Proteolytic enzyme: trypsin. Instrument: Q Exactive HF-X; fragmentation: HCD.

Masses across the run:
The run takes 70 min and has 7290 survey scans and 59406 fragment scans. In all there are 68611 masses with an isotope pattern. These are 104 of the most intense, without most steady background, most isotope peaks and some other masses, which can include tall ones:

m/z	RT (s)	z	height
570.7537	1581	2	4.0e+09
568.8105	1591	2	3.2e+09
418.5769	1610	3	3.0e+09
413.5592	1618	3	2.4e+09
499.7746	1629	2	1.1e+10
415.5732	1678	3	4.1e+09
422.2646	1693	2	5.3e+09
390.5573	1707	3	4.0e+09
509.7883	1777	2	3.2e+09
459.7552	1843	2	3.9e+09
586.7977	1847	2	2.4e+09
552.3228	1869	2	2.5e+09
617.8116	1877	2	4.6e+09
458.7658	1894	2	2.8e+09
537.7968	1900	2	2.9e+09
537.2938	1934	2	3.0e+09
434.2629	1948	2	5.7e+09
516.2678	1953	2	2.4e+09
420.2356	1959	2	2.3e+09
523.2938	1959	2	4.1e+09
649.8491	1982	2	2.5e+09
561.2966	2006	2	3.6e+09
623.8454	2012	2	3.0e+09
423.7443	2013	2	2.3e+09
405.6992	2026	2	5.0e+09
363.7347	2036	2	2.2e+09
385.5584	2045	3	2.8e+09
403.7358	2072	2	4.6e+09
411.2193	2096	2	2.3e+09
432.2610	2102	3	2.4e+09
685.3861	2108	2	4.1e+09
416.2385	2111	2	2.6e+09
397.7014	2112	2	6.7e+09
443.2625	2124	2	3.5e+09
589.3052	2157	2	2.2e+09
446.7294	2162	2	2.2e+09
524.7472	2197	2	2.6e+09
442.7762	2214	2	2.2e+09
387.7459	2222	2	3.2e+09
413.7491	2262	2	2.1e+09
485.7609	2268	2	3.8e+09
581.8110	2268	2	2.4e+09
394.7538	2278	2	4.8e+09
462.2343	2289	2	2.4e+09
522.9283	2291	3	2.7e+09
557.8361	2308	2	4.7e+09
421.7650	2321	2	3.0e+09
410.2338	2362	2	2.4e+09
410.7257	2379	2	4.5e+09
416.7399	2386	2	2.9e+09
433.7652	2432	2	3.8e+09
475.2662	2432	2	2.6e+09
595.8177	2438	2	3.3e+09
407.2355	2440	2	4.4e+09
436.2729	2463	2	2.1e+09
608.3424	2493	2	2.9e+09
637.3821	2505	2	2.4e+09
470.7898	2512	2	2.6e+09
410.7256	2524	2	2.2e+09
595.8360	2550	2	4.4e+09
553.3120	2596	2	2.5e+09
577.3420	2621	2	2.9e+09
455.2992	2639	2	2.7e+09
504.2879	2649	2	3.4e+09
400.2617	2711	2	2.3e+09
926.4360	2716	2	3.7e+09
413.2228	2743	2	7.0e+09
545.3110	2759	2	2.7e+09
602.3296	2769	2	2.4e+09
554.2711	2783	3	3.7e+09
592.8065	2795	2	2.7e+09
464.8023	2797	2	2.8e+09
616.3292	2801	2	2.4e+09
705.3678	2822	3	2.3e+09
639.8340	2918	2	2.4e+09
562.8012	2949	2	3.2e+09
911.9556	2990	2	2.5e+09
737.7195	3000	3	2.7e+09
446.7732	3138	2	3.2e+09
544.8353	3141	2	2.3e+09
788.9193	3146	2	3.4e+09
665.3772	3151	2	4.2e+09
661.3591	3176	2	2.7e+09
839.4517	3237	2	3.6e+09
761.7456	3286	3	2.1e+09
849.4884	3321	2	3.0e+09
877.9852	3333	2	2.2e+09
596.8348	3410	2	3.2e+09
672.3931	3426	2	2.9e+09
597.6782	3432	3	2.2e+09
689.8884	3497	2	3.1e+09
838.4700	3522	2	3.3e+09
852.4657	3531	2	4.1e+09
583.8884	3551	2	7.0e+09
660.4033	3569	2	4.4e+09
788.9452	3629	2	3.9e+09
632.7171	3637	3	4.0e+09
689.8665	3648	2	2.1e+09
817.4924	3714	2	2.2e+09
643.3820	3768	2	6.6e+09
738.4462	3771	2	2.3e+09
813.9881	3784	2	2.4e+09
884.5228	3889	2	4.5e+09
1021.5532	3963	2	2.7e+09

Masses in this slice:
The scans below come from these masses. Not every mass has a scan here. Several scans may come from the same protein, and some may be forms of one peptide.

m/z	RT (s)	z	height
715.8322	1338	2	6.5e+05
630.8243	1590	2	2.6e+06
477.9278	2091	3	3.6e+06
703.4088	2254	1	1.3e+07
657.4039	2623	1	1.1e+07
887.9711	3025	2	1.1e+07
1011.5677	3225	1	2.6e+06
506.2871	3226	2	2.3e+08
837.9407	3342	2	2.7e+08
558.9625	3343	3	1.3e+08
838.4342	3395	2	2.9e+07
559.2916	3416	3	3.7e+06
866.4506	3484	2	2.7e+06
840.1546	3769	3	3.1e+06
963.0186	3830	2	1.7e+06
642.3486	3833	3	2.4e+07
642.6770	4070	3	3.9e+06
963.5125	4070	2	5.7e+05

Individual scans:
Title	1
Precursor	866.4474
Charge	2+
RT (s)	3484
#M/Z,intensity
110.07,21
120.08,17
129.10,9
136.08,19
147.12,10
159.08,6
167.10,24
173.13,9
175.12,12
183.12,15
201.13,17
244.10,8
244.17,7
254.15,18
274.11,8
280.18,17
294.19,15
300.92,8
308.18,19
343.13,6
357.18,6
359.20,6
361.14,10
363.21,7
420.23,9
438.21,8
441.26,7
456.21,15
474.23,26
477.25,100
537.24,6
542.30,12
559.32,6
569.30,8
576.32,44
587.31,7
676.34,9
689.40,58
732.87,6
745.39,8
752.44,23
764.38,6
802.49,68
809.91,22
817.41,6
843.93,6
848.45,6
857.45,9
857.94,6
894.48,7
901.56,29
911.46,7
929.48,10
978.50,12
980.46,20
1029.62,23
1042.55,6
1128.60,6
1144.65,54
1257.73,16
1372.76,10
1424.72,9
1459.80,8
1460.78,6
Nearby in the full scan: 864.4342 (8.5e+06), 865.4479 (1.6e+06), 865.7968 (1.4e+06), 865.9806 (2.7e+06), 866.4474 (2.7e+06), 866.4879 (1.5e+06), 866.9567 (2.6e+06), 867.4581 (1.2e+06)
Peak identities: 110.07 [imm H]; 120.08 [imm F]; 129.10 [y(1)-H2O]; 147.12 [y(1)]; 167.10 [a(1)]; 280.18 [a(2)]; 294.19 [y(2)]; 308.18 [b(2)]; 441.26 [y(3)]; 537.24 [b(4)]; 542.30 [y(4)]; 752.44 [y(6)]; 764.38 [b(6)]; 857.45 [precursor-H2O^2+]; 857.94 [precursor-NH3^2+]; 980.46 [b(8)]; 1424.72 [y(12)]
Match: H[+57.0215]LNDNITDPITFFK (40%); [+57.0215]-HLNDNITDPITFFK (30%)
Same sequence; the site is what is uncertain.
From: Putative PitB transporter accessory protein (ykaA, A0A2X0QN62), if the peptide is right

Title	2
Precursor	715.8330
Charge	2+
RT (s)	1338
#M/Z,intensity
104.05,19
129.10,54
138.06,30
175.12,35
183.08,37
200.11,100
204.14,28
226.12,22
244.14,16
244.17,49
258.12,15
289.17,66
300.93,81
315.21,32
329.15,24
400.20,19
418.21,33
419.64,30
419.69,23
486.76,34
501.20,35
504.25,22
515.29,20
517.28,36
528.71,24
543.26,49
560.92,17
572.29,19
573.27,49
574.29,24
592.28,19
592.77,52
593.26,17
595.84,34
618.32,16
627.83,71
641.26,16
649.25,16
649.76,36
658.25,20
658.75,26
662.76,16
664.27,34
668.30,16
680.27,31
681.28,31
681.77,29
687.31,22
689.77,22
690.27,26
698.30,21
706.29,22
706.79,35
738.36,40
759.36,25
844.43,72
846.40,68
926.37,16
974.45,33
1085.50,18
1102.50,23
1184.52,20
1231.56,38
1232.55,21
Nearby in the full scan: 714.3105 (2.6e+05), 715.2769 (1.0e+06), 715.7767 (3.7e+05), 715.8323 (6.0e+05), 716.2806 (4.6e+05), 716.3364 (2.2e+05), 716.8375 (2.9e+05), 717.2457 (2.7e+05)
Peak identities: 129.10 [y(1)-H2O]; 183.08 [b(2)-NH3]; 200.11 [b(2)]; 244.17 [y(2)]; 315.21 [y(3)]; 329.15 [b(3)]; 515.29 [y(5)]; 759.36 [y(7)]; 846.40 [y(8)]; 974.45 [y(9)]; 1085.50 [y(10)-NH3]; 1102.50 [y(10)]; 1231.56 [y(11)]
Match: AQEQQSEDAEAPK (99%)
From: DNA-binding protein (BTBSAS_30092, A0A291KE66)

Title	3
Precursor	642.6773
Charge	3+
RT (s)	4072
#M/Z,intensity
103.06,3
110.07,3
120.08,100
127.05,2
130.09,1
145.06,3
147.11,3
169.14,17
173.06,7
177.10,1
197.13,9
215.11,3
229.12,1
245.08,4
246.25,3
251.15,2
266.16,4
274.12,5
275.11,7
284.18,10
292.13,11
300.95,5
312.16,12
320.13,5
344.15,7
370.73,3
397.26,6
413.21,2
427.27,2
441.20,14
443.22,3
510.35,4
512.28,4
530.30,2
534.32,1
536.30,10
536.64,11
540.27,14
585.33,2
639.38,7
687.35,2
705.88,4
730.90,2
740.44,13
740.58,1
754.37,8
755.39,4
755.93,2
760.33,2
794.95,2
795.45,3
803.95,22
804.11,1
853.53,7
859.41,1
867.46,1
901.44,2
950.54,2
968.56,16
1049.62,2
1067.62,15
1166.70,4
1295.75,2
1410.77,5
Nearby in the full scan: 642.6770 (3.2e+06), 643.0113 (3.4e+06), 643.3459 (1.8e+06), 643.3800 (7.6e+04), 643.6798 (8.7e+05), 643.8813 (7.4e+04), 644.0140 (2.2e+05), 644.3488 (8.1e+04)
Peak identities: 110.07 [imm H]; 120.08 [imm F]; 130.09 [y(1)-NH3]; 145.06 [a(2)]; 147.11 [y(1)]; 169.14 [internal PV-CO]; 173.06 [b(2)]; 197.13 [internal PV]; 215.11 [internal VD]; 229.12 [internal EV]; 245.08 [internal DE]; 251.15 [internal LH]; 266.16 [y(2)-H2O]; 284.18 [y(2)]; 292.13 [a(3)]; 312.16 [internal PVD]; 320.13 [b(3)]; 344.15 [internal VDE]; 370.73 [y(6)^2+]; 397.26 [y(3)]; 427.27 [y(7)^2+]; 441.20 [internal PVDE]; 443.22 [internal VDEV]; 510.35 [y(4)]; 534.32 [y(9)^2+]; 536.30 [y(14)^3+]; 536.64 [y(14)^3+ iso1]; 540.27 [internal PVDEV]; 585.33 [y(15)^3+]; 705.88 [y(12)^2+]; 740.44 [y(6)]; 760.33 [b(7)]; 794.95 [y(14)-H2O^2+]; 795.45 [y(14)-H2O^2+ iso1]; 803.95 [y(14)^2+]; 853.53 [y(7)]; 950.54 [y(8)-H2O]; 968.56 [y(8)]; 1049.62 [y(9)-H2O]; 1067.62 [y(9)]; 1166.70 [y(10)]; 1295.75 [y(11)]; 1410.77 [y(12)]
Match: N[+0.9840]GFPVDEVVDLTEILHK (98%)
From: DNA-binding protein (BTBSAS_30092, A0A291KE66)

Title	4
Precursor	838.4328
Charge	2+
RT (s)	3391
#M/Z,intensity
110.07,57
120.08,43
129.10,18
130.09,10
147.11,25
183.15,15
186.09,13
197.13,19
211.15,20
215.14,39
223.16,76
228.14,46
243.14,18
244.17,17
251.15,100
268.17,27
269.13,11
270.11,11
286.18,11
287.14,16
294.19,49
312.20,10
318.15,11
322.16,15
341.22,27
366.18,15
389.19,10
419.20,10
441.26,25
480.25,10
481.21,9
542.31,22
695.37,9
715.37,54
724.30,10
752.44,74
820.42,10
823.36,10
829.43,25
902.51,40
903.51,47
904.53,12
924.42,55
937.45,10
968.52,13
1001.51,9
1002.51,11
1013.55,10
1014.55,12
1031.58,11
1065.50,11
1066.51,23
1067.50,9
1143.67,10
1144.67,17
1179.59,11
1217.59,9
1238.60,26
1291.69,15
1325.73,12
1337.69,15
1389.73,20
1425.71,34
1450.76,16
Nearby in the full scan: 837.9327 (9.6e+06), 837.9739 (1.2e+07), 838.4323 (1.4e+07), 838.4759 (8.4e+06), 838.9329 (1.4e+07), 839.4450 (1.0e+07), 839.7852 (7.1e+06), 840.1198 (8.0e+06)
Peak identities: 110.07 [imm H]; 120.08 [imm F]; 129.10 [y(1)-H2O]; 130.09 [y(1)-NH3]; 147.11 [y(1)]; 183.15 [internal PI-CO]; 197.13 [internal IT-H2O]; 211.15 [internal PI]; 215.14 [internal IT]; 223.16 [a(2)]; 228.14 [internal NI]; 251.15 [b(2)]; 294.19 [y(2)]; 312.20 [internal PIT]; 366.18 [b(3)]; 441.26 [y(3)]; 481.21 [b(4)]; 542.31 [y(4)]; 752.44 [y(6)]; 829.43 [precursor-H2O^2+]; 924.42 [b(8)]; 968.52 [y(8)]; 1217.59 [b(11)-H2O]; 1425.71 [y(12)]
Match: HLN[+0.9840]DNITDPITFFK (99%)
From: Putative PitB transporter accessory protein (ykaA, A0A2X0QN62)

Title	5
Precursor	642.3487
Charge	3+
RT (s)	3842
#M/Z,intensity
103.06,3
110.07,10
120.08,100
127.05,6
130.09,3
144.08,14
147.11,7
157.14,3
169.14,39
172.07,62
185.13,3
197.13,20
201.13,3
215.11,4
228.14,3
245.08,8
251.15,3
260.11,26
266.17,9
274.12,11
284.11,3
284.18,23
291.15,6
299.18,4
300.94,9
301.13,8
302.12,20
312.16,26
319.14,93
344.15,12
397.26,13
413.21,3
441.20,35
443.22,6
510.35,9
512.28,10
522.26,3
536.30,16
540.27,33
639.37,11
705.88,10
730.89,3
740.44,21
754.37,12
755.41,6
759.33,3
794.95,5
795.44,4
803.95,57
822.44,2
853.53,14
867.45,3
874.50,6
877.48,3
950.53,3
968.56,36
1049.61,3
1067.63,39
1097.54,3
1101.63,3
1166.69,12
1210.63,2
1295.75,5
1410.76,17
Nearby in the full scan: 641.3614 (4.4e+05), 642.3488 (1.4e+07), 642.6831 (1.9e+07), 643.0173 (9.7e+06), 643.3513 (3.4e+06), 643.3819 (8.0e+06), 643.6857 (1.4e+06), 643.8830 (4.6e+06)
Against scan 3, the neutral mass is about 0.99 Da lighter. Recurring here: that scan's y(8), y(9), y(10), y(11), y(12), y(12)^2+, y(14)^2+ and y(14)^3+. Moved by the same mass: scan 3's b(2) to 172.07, b(3) to 319.14, b(7) to 759.33.
Peak identities: 110.07 [imm H]; 120.08 [imm F]; 130.09 [y(1)-NH3]; 144.08 [a(2)]; 147.11 [y(1)]; 169.14 [internal PV-CO]; 172.07 [b(2)]; 197.13 [internal PV]; 215.11 [internal VD]; 245.08 [internal DE]; 251.15 [internal LH]; 266.17 [y(2)-H2O]; 284.18 [y(2)]; 291.15 [a(3)]; 301.13 [b(3)-H2O]; 302.12 [b(3)-NH3]; 312.16 [internal PVD]; 319.14 [b(3)]; 344.15 [internal VDE]; 397.26 [y(3)]; 441.20 [internal PVDE]; 443.22 [internal VDEV]; 510.35 [y(4)]; 536.30 [y(14)^3+]; 540.27 [internal PVDEV]; 639.37 [y(11)-H2O^2+]; 705.88 [y(12)^2+]; 740.44 [y(6)]; 759.33 [b(7)]; 794.95 [y(14)-H2O^2+]; 795.44 [y(14)-NH3^2+]; 803.95 [y(14)^2+]; 853.53 [y(7)]; 877.48 [y(15)^2+]; 968.56 [y(8)]; 1049.61 [y(9)-H2O]; 1067.63 [y(9)]; 1166.69 [y(10)]; 1295.75 [y(11)]; 1410.76 [y(12)]
Match: NGFPVDEVVDLTEILHK (99%)
From: DNA-binding protein (BTBSAS_30092, A0A291KE66)

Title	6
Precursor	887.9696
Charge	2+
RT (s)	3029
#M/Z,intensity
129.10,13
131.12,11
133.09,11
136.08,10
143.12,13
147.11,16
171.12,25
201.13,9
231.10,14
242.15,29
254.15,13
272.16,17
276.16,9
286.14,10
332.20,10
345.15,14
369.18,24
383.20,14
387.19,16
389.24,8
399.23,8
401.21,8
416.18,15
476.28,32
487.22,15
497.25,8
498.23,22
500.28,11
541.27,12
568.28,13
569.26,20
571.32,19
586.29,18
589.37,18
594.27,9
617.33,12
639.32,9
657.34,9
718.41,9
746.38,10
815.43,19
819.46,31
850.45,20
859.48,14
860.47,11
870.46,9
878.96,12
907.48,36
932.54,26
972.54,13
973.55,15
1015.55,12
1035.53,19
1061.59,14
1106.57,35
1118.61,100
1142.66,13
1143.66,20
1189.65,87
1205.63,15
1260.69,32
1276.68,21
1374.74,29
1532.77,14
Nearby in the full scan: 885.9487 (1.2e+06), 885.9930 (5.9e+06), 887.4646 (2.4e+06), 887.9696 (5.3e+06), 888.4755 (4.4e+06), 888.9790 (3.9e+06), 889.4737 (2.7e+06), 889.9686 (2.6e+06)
Peak identities: 129.10 [y(1)-H2O]; 143.12 [a(2)]; 147.11 [y(1)]; 171.12 [b(2)]; 201.13 [internal LS]; 231.10 [internal TE]; 254.15 [b(3)-H2O]; 272.16 [b(3)]; 276.16 [y(2)]; 345.15 [internal TEN]; 383.20 [b(4)-H2O]; 389.24 [y(3)]; 401.21 [b(4)]; 416.18 [internal ATEN]; 476.28 [y(4)]; 497.25 [b(5)-H2O]; 498.23 [b(5)-NH3]; 568.28 [b(6)-H2O]; 569.26 [b(6)-NH3]; 586.29 [b(6)]; 589.37 [y(5)]; 639.32 [b(7)-H2O]; 657.34 [b(7)]; 718.41 [y(6)]; 819.46 [y(7)]; 878.96 [precursor-H2O^2+]; 932.54 [y(8)]; 1061.59 [y(9)]; 1118.61 [y(10)]; 1189.65 [y(11)]; 1260.69 [y(12)]; 1374.74 [y(13)]
Match: VATENAAGEITELSLEK (99%)
From: Lysis protein (CNY62_08110, A0A291BYU3)

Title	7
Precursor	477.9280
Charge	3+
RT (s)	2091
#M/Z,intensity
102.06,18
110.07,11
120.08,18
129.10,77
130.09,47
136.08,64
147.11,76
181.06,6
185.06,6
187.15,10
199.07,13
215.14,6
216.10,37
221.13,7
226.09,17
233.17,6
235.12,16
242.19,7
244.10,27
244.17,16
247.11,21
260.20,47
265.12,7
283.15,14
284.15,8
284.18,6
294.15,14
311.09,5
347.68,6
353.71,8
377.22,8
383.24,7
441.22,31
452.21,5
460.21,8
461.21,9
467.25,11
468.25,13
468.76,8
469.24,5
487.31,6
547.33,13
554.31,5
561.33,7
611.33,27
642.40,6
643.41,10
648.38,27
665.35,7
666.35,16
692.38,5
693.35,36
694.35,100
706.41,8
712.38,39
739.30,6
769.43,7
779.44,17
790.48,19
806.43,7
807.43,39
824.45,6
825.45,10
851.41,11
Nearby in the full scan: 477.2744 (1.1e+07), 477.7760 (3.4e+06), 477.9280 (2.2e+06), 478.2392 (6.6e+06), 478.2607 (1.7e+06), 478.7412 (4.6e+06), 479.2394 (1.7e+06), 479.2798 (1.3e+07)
Peak identities: 102.06 [a(1)]; 110.07 [imm H]; 130.09 [y(1)-NH3]; 136.08 [imm Y]; 147.11 [y(1)]; 265.12 [a(2)]; 284.18 [y(2)]; 383.24 [y(3)]; 460.21 [b(8)-NH3^2+]; 561.33 [y(10)-H2O^2+]; 769.43 [y(7)]
Match: EYELKGDTLVHK (90%)
From: Putative PitB transporter accessory protein (ykaA, A0A2X0QN62)

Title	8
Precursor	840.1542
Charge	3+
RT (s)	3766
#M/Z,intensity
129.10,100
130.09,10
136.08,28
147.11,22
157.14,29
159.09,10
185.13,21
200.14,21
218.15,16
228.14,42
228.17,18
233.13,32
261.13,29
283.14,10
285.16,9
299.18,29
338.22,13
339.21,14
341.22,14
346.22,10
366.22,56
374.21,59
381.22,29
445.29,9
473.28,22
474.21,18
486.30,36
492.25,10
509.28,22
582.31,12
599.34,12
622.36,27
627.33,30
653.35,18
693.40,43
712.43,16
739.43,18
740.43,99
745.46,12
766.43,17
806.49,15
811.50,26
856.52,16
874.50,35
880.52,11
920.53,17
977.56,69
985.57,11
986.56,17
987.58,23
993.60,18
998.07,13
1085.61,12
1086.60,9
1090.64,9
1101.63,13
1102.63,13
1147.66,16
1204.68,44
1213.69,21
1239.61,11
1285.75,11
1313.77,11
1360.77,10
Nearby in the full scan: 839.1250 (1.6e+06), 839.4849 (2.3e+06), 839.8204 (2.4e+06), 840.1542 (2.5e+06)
Peak identities: no ion series assigned
Match: no peptide assigned

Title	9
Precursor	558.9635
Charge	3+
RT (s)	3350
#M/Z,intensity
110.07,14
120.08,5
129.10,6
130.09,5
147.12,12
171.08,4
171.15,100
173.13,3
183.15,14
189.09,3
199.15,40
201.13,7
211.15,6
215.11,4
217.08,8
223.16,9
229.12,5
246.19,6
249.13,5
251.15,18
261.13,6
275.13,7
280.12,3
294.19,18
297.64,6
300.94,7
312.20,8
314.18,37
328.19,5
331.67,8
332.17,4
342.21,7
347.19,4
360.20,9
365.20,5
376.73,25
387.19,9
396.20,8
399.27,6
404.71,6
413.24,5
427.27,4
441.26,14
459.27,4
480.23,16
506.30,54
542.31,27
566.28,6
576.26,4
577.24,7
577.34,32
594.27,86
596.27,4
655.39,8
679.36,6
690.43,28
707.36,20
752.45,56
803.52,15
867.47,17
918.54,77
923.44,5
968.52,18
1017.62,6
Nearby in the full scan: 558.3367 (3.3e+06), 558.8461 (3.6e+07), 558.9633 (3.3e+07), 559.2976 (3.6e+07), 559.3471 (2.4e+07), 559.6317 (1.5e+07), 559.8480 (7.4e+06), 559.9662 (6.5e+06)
Against scan 4, the neutral mass is about 0.98 Da lighter. Shared peaks include that scan's b(2), y(1), y(2), y(3), y(4), y(6) and y(8). Moved by the same mass: that scan's b(3) to 365.20, b(4) to 480.23, b(8) to 923.44.
Peak identities: 110.07 [imm H]; 120.08 [imm F]; 129.10 [y(1)-H2O]; 130.09 [y(1)-NH3]; 147.12 [y(1)]; 183.15 [internal PI-CO]; 189.09 [internal TD-CO]; 211.15 [internal PI]; 217.08 [internal TD]; 223.16 [a(2)]; 249.13 [internal TF]; 251.15 [b(2)]; 294.19 [y(2)]; 297.64 [b(5)^2+]; 312.20 [internal PIT]; 347.19 [b(3)-H2O]; 365.20 [b(3)]; 376.73 [y(6)^2+]; 396.20 [b(7)-NH3^2+]; 404.71 [b(7)^2+]; 441.26 [y(3)]; 459.27 [internal PITF]; 480.23 [b(4)]; 542.31 [y(4)]; 566.28 [a(5)]; 576.26 [b(5)-H2O]; 577.24 [b(5)-NH3]; 594.27 [b(5)]; 655.39 [y(5)]; 679.36 [a(6)]; 707.36 [b(6)]; 752.45 [y(6)]; 867.47 [y(7)]; 923.44 [b(8)]; 968.52 [y(8)]
Match: HLNDNITDPITFFK (99%)
From: Putative PitB transporter accessory protein (ykaA, A0A2X0QN62)
Probable second peptide in the scan: VVDLLAPYVK (2+), giving 199.15 [b(2)]; 246.19 [y(2)]; 314.18 [b(3)]; 506.30 [y(4)]; 577.34 [y(5)]; 690.43 [y(6)]; 803.52 [y(7)]; 918.54 [y(8)]; 1017.62 [y(9)]

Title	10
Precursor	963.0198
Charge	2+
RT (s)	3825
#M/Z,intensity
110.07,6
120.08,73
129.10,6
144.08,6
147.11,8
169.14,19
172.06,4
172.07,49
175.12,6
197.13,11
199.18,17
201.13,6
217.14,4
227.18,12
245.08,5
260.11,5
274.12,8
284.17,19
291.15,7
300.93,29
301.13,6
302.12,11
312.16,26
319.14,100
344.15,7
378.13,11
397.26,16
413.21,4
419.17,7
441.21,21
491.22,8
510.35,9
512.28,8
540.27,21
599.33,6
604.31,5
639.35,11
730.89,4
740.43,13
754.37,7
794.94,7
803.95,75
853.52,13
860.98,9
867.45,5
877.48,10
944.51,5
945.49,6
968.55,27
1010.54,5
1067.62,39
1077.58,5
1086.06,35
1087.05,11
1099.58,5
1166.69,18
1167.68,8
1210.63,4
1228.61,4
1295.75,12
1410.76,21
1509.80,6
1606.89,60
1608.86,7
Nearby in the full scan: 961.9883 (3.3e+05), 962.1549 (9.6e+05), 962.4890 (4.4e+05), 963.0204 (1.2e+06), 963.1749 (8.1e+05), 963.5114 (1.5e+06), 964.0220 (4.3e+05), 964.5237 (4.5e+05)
Same neutral mass as scan 5, in a different charge state and at about the same time. Shared peaks include that scan's y(7), y(8), y(9), y(10), y(11), y(12), y(14)^2+ and y(15)^2+.
Peak identities: 110.07 [imm H]; 120.08 [imm F]; 129.10 [y(1)-H2O]; 144.08 [a(2)]; 147.11 [y(1)]; 169.14 [internal PV-CO]; 172.07 [b(2)]; 197.13 [internal PV]; 199.18 [internal IL-CO]; 227.18 [internal IL]; 245.08 [internal DE]; 284.17 [y(2)]; 291.15 [a(3)]; 301.13 [b(3)-H2O]; 302.12 [b(3)-NH3]; 312.16 [internal PVD]; 319.14 [b(3)]; 344.15 [internal VDE]; 397.26 [y(3)]; 441.21 [internal PVDE]; 510.35 [y(4)]; 540.27 [internal PVDEV]; 740.43 [y(6)]; 794.94 [y(14)-H2O^2+]; 803.95 [y(14)^2+]; 853.52 [y(7)]; 877.48 [y(15)^2+]; 968.55 [y(8)]; 1067.62 [y(9)]; 1166.69 [y(10)]; 1295.75 [y(11)]; 1410.76 [y(12)]; 1606.89 [y(14)]
Match: NGFPVDEVVDLTEILHK (99%)
From: DNA-binding protein (BTBSAS_30092, A0A291KE66)

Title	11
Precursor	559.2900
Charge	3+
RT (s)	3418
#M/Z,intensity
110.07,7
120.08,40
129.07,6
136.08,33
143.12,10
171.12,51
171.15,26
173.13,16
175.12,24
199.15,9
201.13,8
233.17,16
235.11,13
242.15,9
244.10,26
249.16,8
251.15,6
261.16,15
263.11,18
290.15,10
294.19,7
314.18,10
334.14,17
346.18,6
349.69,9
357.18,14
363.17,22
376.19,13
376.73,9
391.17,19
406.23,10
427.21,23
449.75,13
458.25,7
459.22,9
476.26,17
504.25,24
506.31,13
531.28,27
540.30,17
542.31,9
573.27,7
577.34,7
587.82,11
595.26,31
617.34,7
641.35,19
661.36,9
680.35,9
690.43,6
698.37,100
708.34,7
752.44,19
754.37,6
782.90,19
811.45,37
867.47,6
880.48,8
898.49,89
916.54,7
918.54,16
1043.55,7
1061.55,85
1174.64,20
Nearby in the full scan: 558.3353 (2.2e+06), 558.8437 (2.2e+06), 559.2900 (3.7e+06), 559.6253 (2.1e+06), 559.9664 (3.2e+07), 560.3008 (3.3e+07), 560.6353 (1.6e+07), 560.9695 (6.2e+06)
The same neutral mass as scan 4, in a different charge state and at about the same time. A modification may sit on another residue here, which would move the fragments between the two sites. Shared peaks include scan 4's b(2), y(2), y(4) and y(6).
Peak identities: 110.07 [imm H]; 120.08 [imm F]; 251.15 [b(2)]; 294.19 [y(2)]; 376.73 [y(6)^2+]; 542.31 [y(4)]; 595.26 [b(5)]; 708.34 [b(6)]; 752.44 [y(6)]; 867.47 [y(7)]
Match: HLNDN[+0.9840]ITDPITFFK (50%); HLN[+0.9840]DNITDPITFFK (25%)
Same sequence; the site is what is uncertain.
From: Putative PitB transporter accessory protein (ykaA, A0A2X0QN62), if the peptide is right

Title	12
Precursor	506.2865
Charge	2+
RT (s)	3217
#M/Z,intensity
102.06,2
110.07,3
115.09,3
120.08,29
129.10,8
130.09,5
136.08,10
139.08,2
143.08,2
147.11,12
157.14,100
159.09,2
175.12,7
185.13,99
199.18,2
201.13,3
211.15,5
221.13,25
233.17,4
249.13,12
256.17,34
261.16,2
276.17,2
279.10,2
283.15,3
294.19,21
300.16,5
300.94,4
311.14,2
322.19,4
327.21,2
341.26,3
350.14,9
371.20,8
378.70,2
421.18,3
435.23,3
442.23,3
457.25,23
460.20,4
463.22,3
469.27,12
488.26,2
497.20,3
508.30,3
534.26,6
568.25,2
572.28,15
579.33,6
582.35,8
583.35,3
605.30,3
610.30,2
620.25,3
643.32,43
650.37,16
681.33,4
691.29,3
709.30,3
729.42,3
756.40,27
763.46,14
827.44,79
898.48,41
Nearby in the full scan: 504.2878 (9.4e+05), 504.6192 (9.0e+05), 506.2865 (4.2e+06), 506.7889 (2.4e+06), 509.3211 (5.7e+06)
Peak identities: 115.09 [internal AA-CO]; 120.08 [imm F]; 129.10 [y(1)-H2O]; 130.09 [y(1)-NH3]; 136.08 [imm Y]; 143.08 [internal AA]; 147.11 [y(1)]; 157.14 [a(2)]; 185.13 [b(2)]; 256.17 [b(3)]; 276.17 [y(2)-H2O]; 279.10 [internal DY]; 283.15 [internal YF-CO]; 294.19 [y(2)]; 300.16 [internal LAD]; 311.14 [internal YF]; 327.21 [internal AALA]; 350.14 [internal ADY]; 371.20 [internal ALAD]; 378.70 [y(6)^2+]; 457.25 [y(3)]; 463.22 [internal LADY]; 572.28 [y(4)]; 643.32 [y(5)]; 756.40 [y(6)]; 827.44 [y(7)]; 898.48 [y(8)]
Match: LAALADYFK (99%)
From: DNA-binding protein (BTBSAS_30092, A0A291KE66)

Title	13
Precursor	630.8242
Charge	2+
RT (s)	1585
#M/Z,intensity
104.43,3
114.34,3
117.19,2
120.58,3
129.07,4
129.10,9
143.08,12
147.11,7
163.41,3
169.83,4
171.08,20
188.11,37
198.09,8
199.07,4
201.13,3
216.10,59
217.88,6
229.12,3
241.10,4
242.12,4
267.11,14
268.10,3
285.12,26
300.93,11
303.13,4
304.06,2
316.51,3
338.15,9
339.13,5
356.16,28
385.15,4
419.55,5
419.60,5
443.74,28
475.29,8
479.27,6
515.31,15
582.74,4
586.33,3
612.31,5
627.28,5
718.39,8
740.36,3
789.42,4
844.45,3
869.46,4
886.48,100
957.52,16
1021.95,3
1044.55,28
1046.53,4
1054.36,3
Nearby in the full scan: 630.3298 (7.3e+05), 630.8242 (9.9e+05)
Peak identities: 129.10 [y(1)-H2O]; 147.11 [y(1)]; 188.11 [a(2)]; 198.09 [b(2)-H2O]; 199.07 [b(2)-NH3]; 216.10 [b(2)]; 285.12 [b(3)-H2O]; 303.13 [b(3)]; 356.16 [b(4)-H2O]; 443.74 [y(8)^2+]; 475.29 [y(4)]; 479.27 [y(9)^2+]; 586.33 [y(5)-H2O]; 627.28 [internal PANESQ]; 718.39 [y(6)]; 789.42 [y(7)]; 886.48 [y(8)]; 957.52 [y(9)]; 1044.55 [y(10)]
Match: NTSAPANESQLK at M+1 (99%)
From: Lysis protein (CNY62_08110, A0A291BYU3)

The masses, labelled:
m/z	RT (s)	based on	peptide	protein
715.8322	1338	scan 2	AQEQQSEDAEAPK	DNA-binding protein (A0A291KE66)
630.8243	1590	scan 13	NTSAPANESQLK at M+1	Lysis protein (A0A291BYU3)
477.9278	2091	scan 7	EYELKGDTLVHK	ykaA
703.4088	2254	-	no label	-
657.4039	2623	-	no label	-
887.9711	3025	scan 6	VATENAAGEITELSLEK	Lysis protein (A0A291BYU3)
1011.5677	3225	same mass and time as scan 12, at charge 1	LAALADYFK	DNA-binding protein (A0A291KE66)
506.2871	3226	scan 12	LAALADYFK	DNA-binding protein (A0A291KE66)
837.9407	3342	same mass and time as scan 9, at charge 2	HLNDNITDPITFFK	ykaA
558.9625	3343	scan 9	HLNDNITDPITFFK	ykaA
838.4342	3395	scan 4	HLN[+0.9840]DNITDPITFFK	ykaA
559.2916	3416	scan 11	HLNDN[+0.9840]ITDPITFFK (uncertain)	ykaA, if the peptide is right
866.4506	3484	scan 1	H[+57.0215]LNDNITDPITFFK (only a guess)	ykaA, if the peptide is right
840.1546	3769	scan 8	no label	-
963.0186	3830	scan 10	NGFPVDEVVDLTEILHK	DNA-binding protein (A0A291KE66)
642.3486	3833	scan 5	NGFPVDEVVDLTEILHK	DNA-binding protein (A0A291KE66)
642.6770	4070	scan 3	N[+0.9840]GFPVDEVVDLTEILHK	DNA-binding protein (A0A291KE66)
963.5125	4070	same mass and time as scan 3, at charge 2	N[+0.9840]GFPVDEVVDLTEILHK	DNA-binding protein (A0A291KE66)

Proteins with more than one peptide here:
- Scans 2, 3, 5, 10 and 12: 3 peptides of DNA-binding protein (BTBSAS_30092, A0A291KE66). These scans cover residues 14-30, 151-163 and 168-176 of its 179 residues.
- Scans 4, 7 and 9: 2 peptides of Putative PitB transporter accessory protein (ykaA, A0A2X0QN62). These scans cover residues 48-59 and 163-176 of its 206 residues. Scans 1 and 11 may belong here too.
- Scans 6 and 13: 2 peptides of Lysis protein (CNY62_08110, A0A291BYU3). These scans cover residues 38-49 and 158-174 of its 210 residues.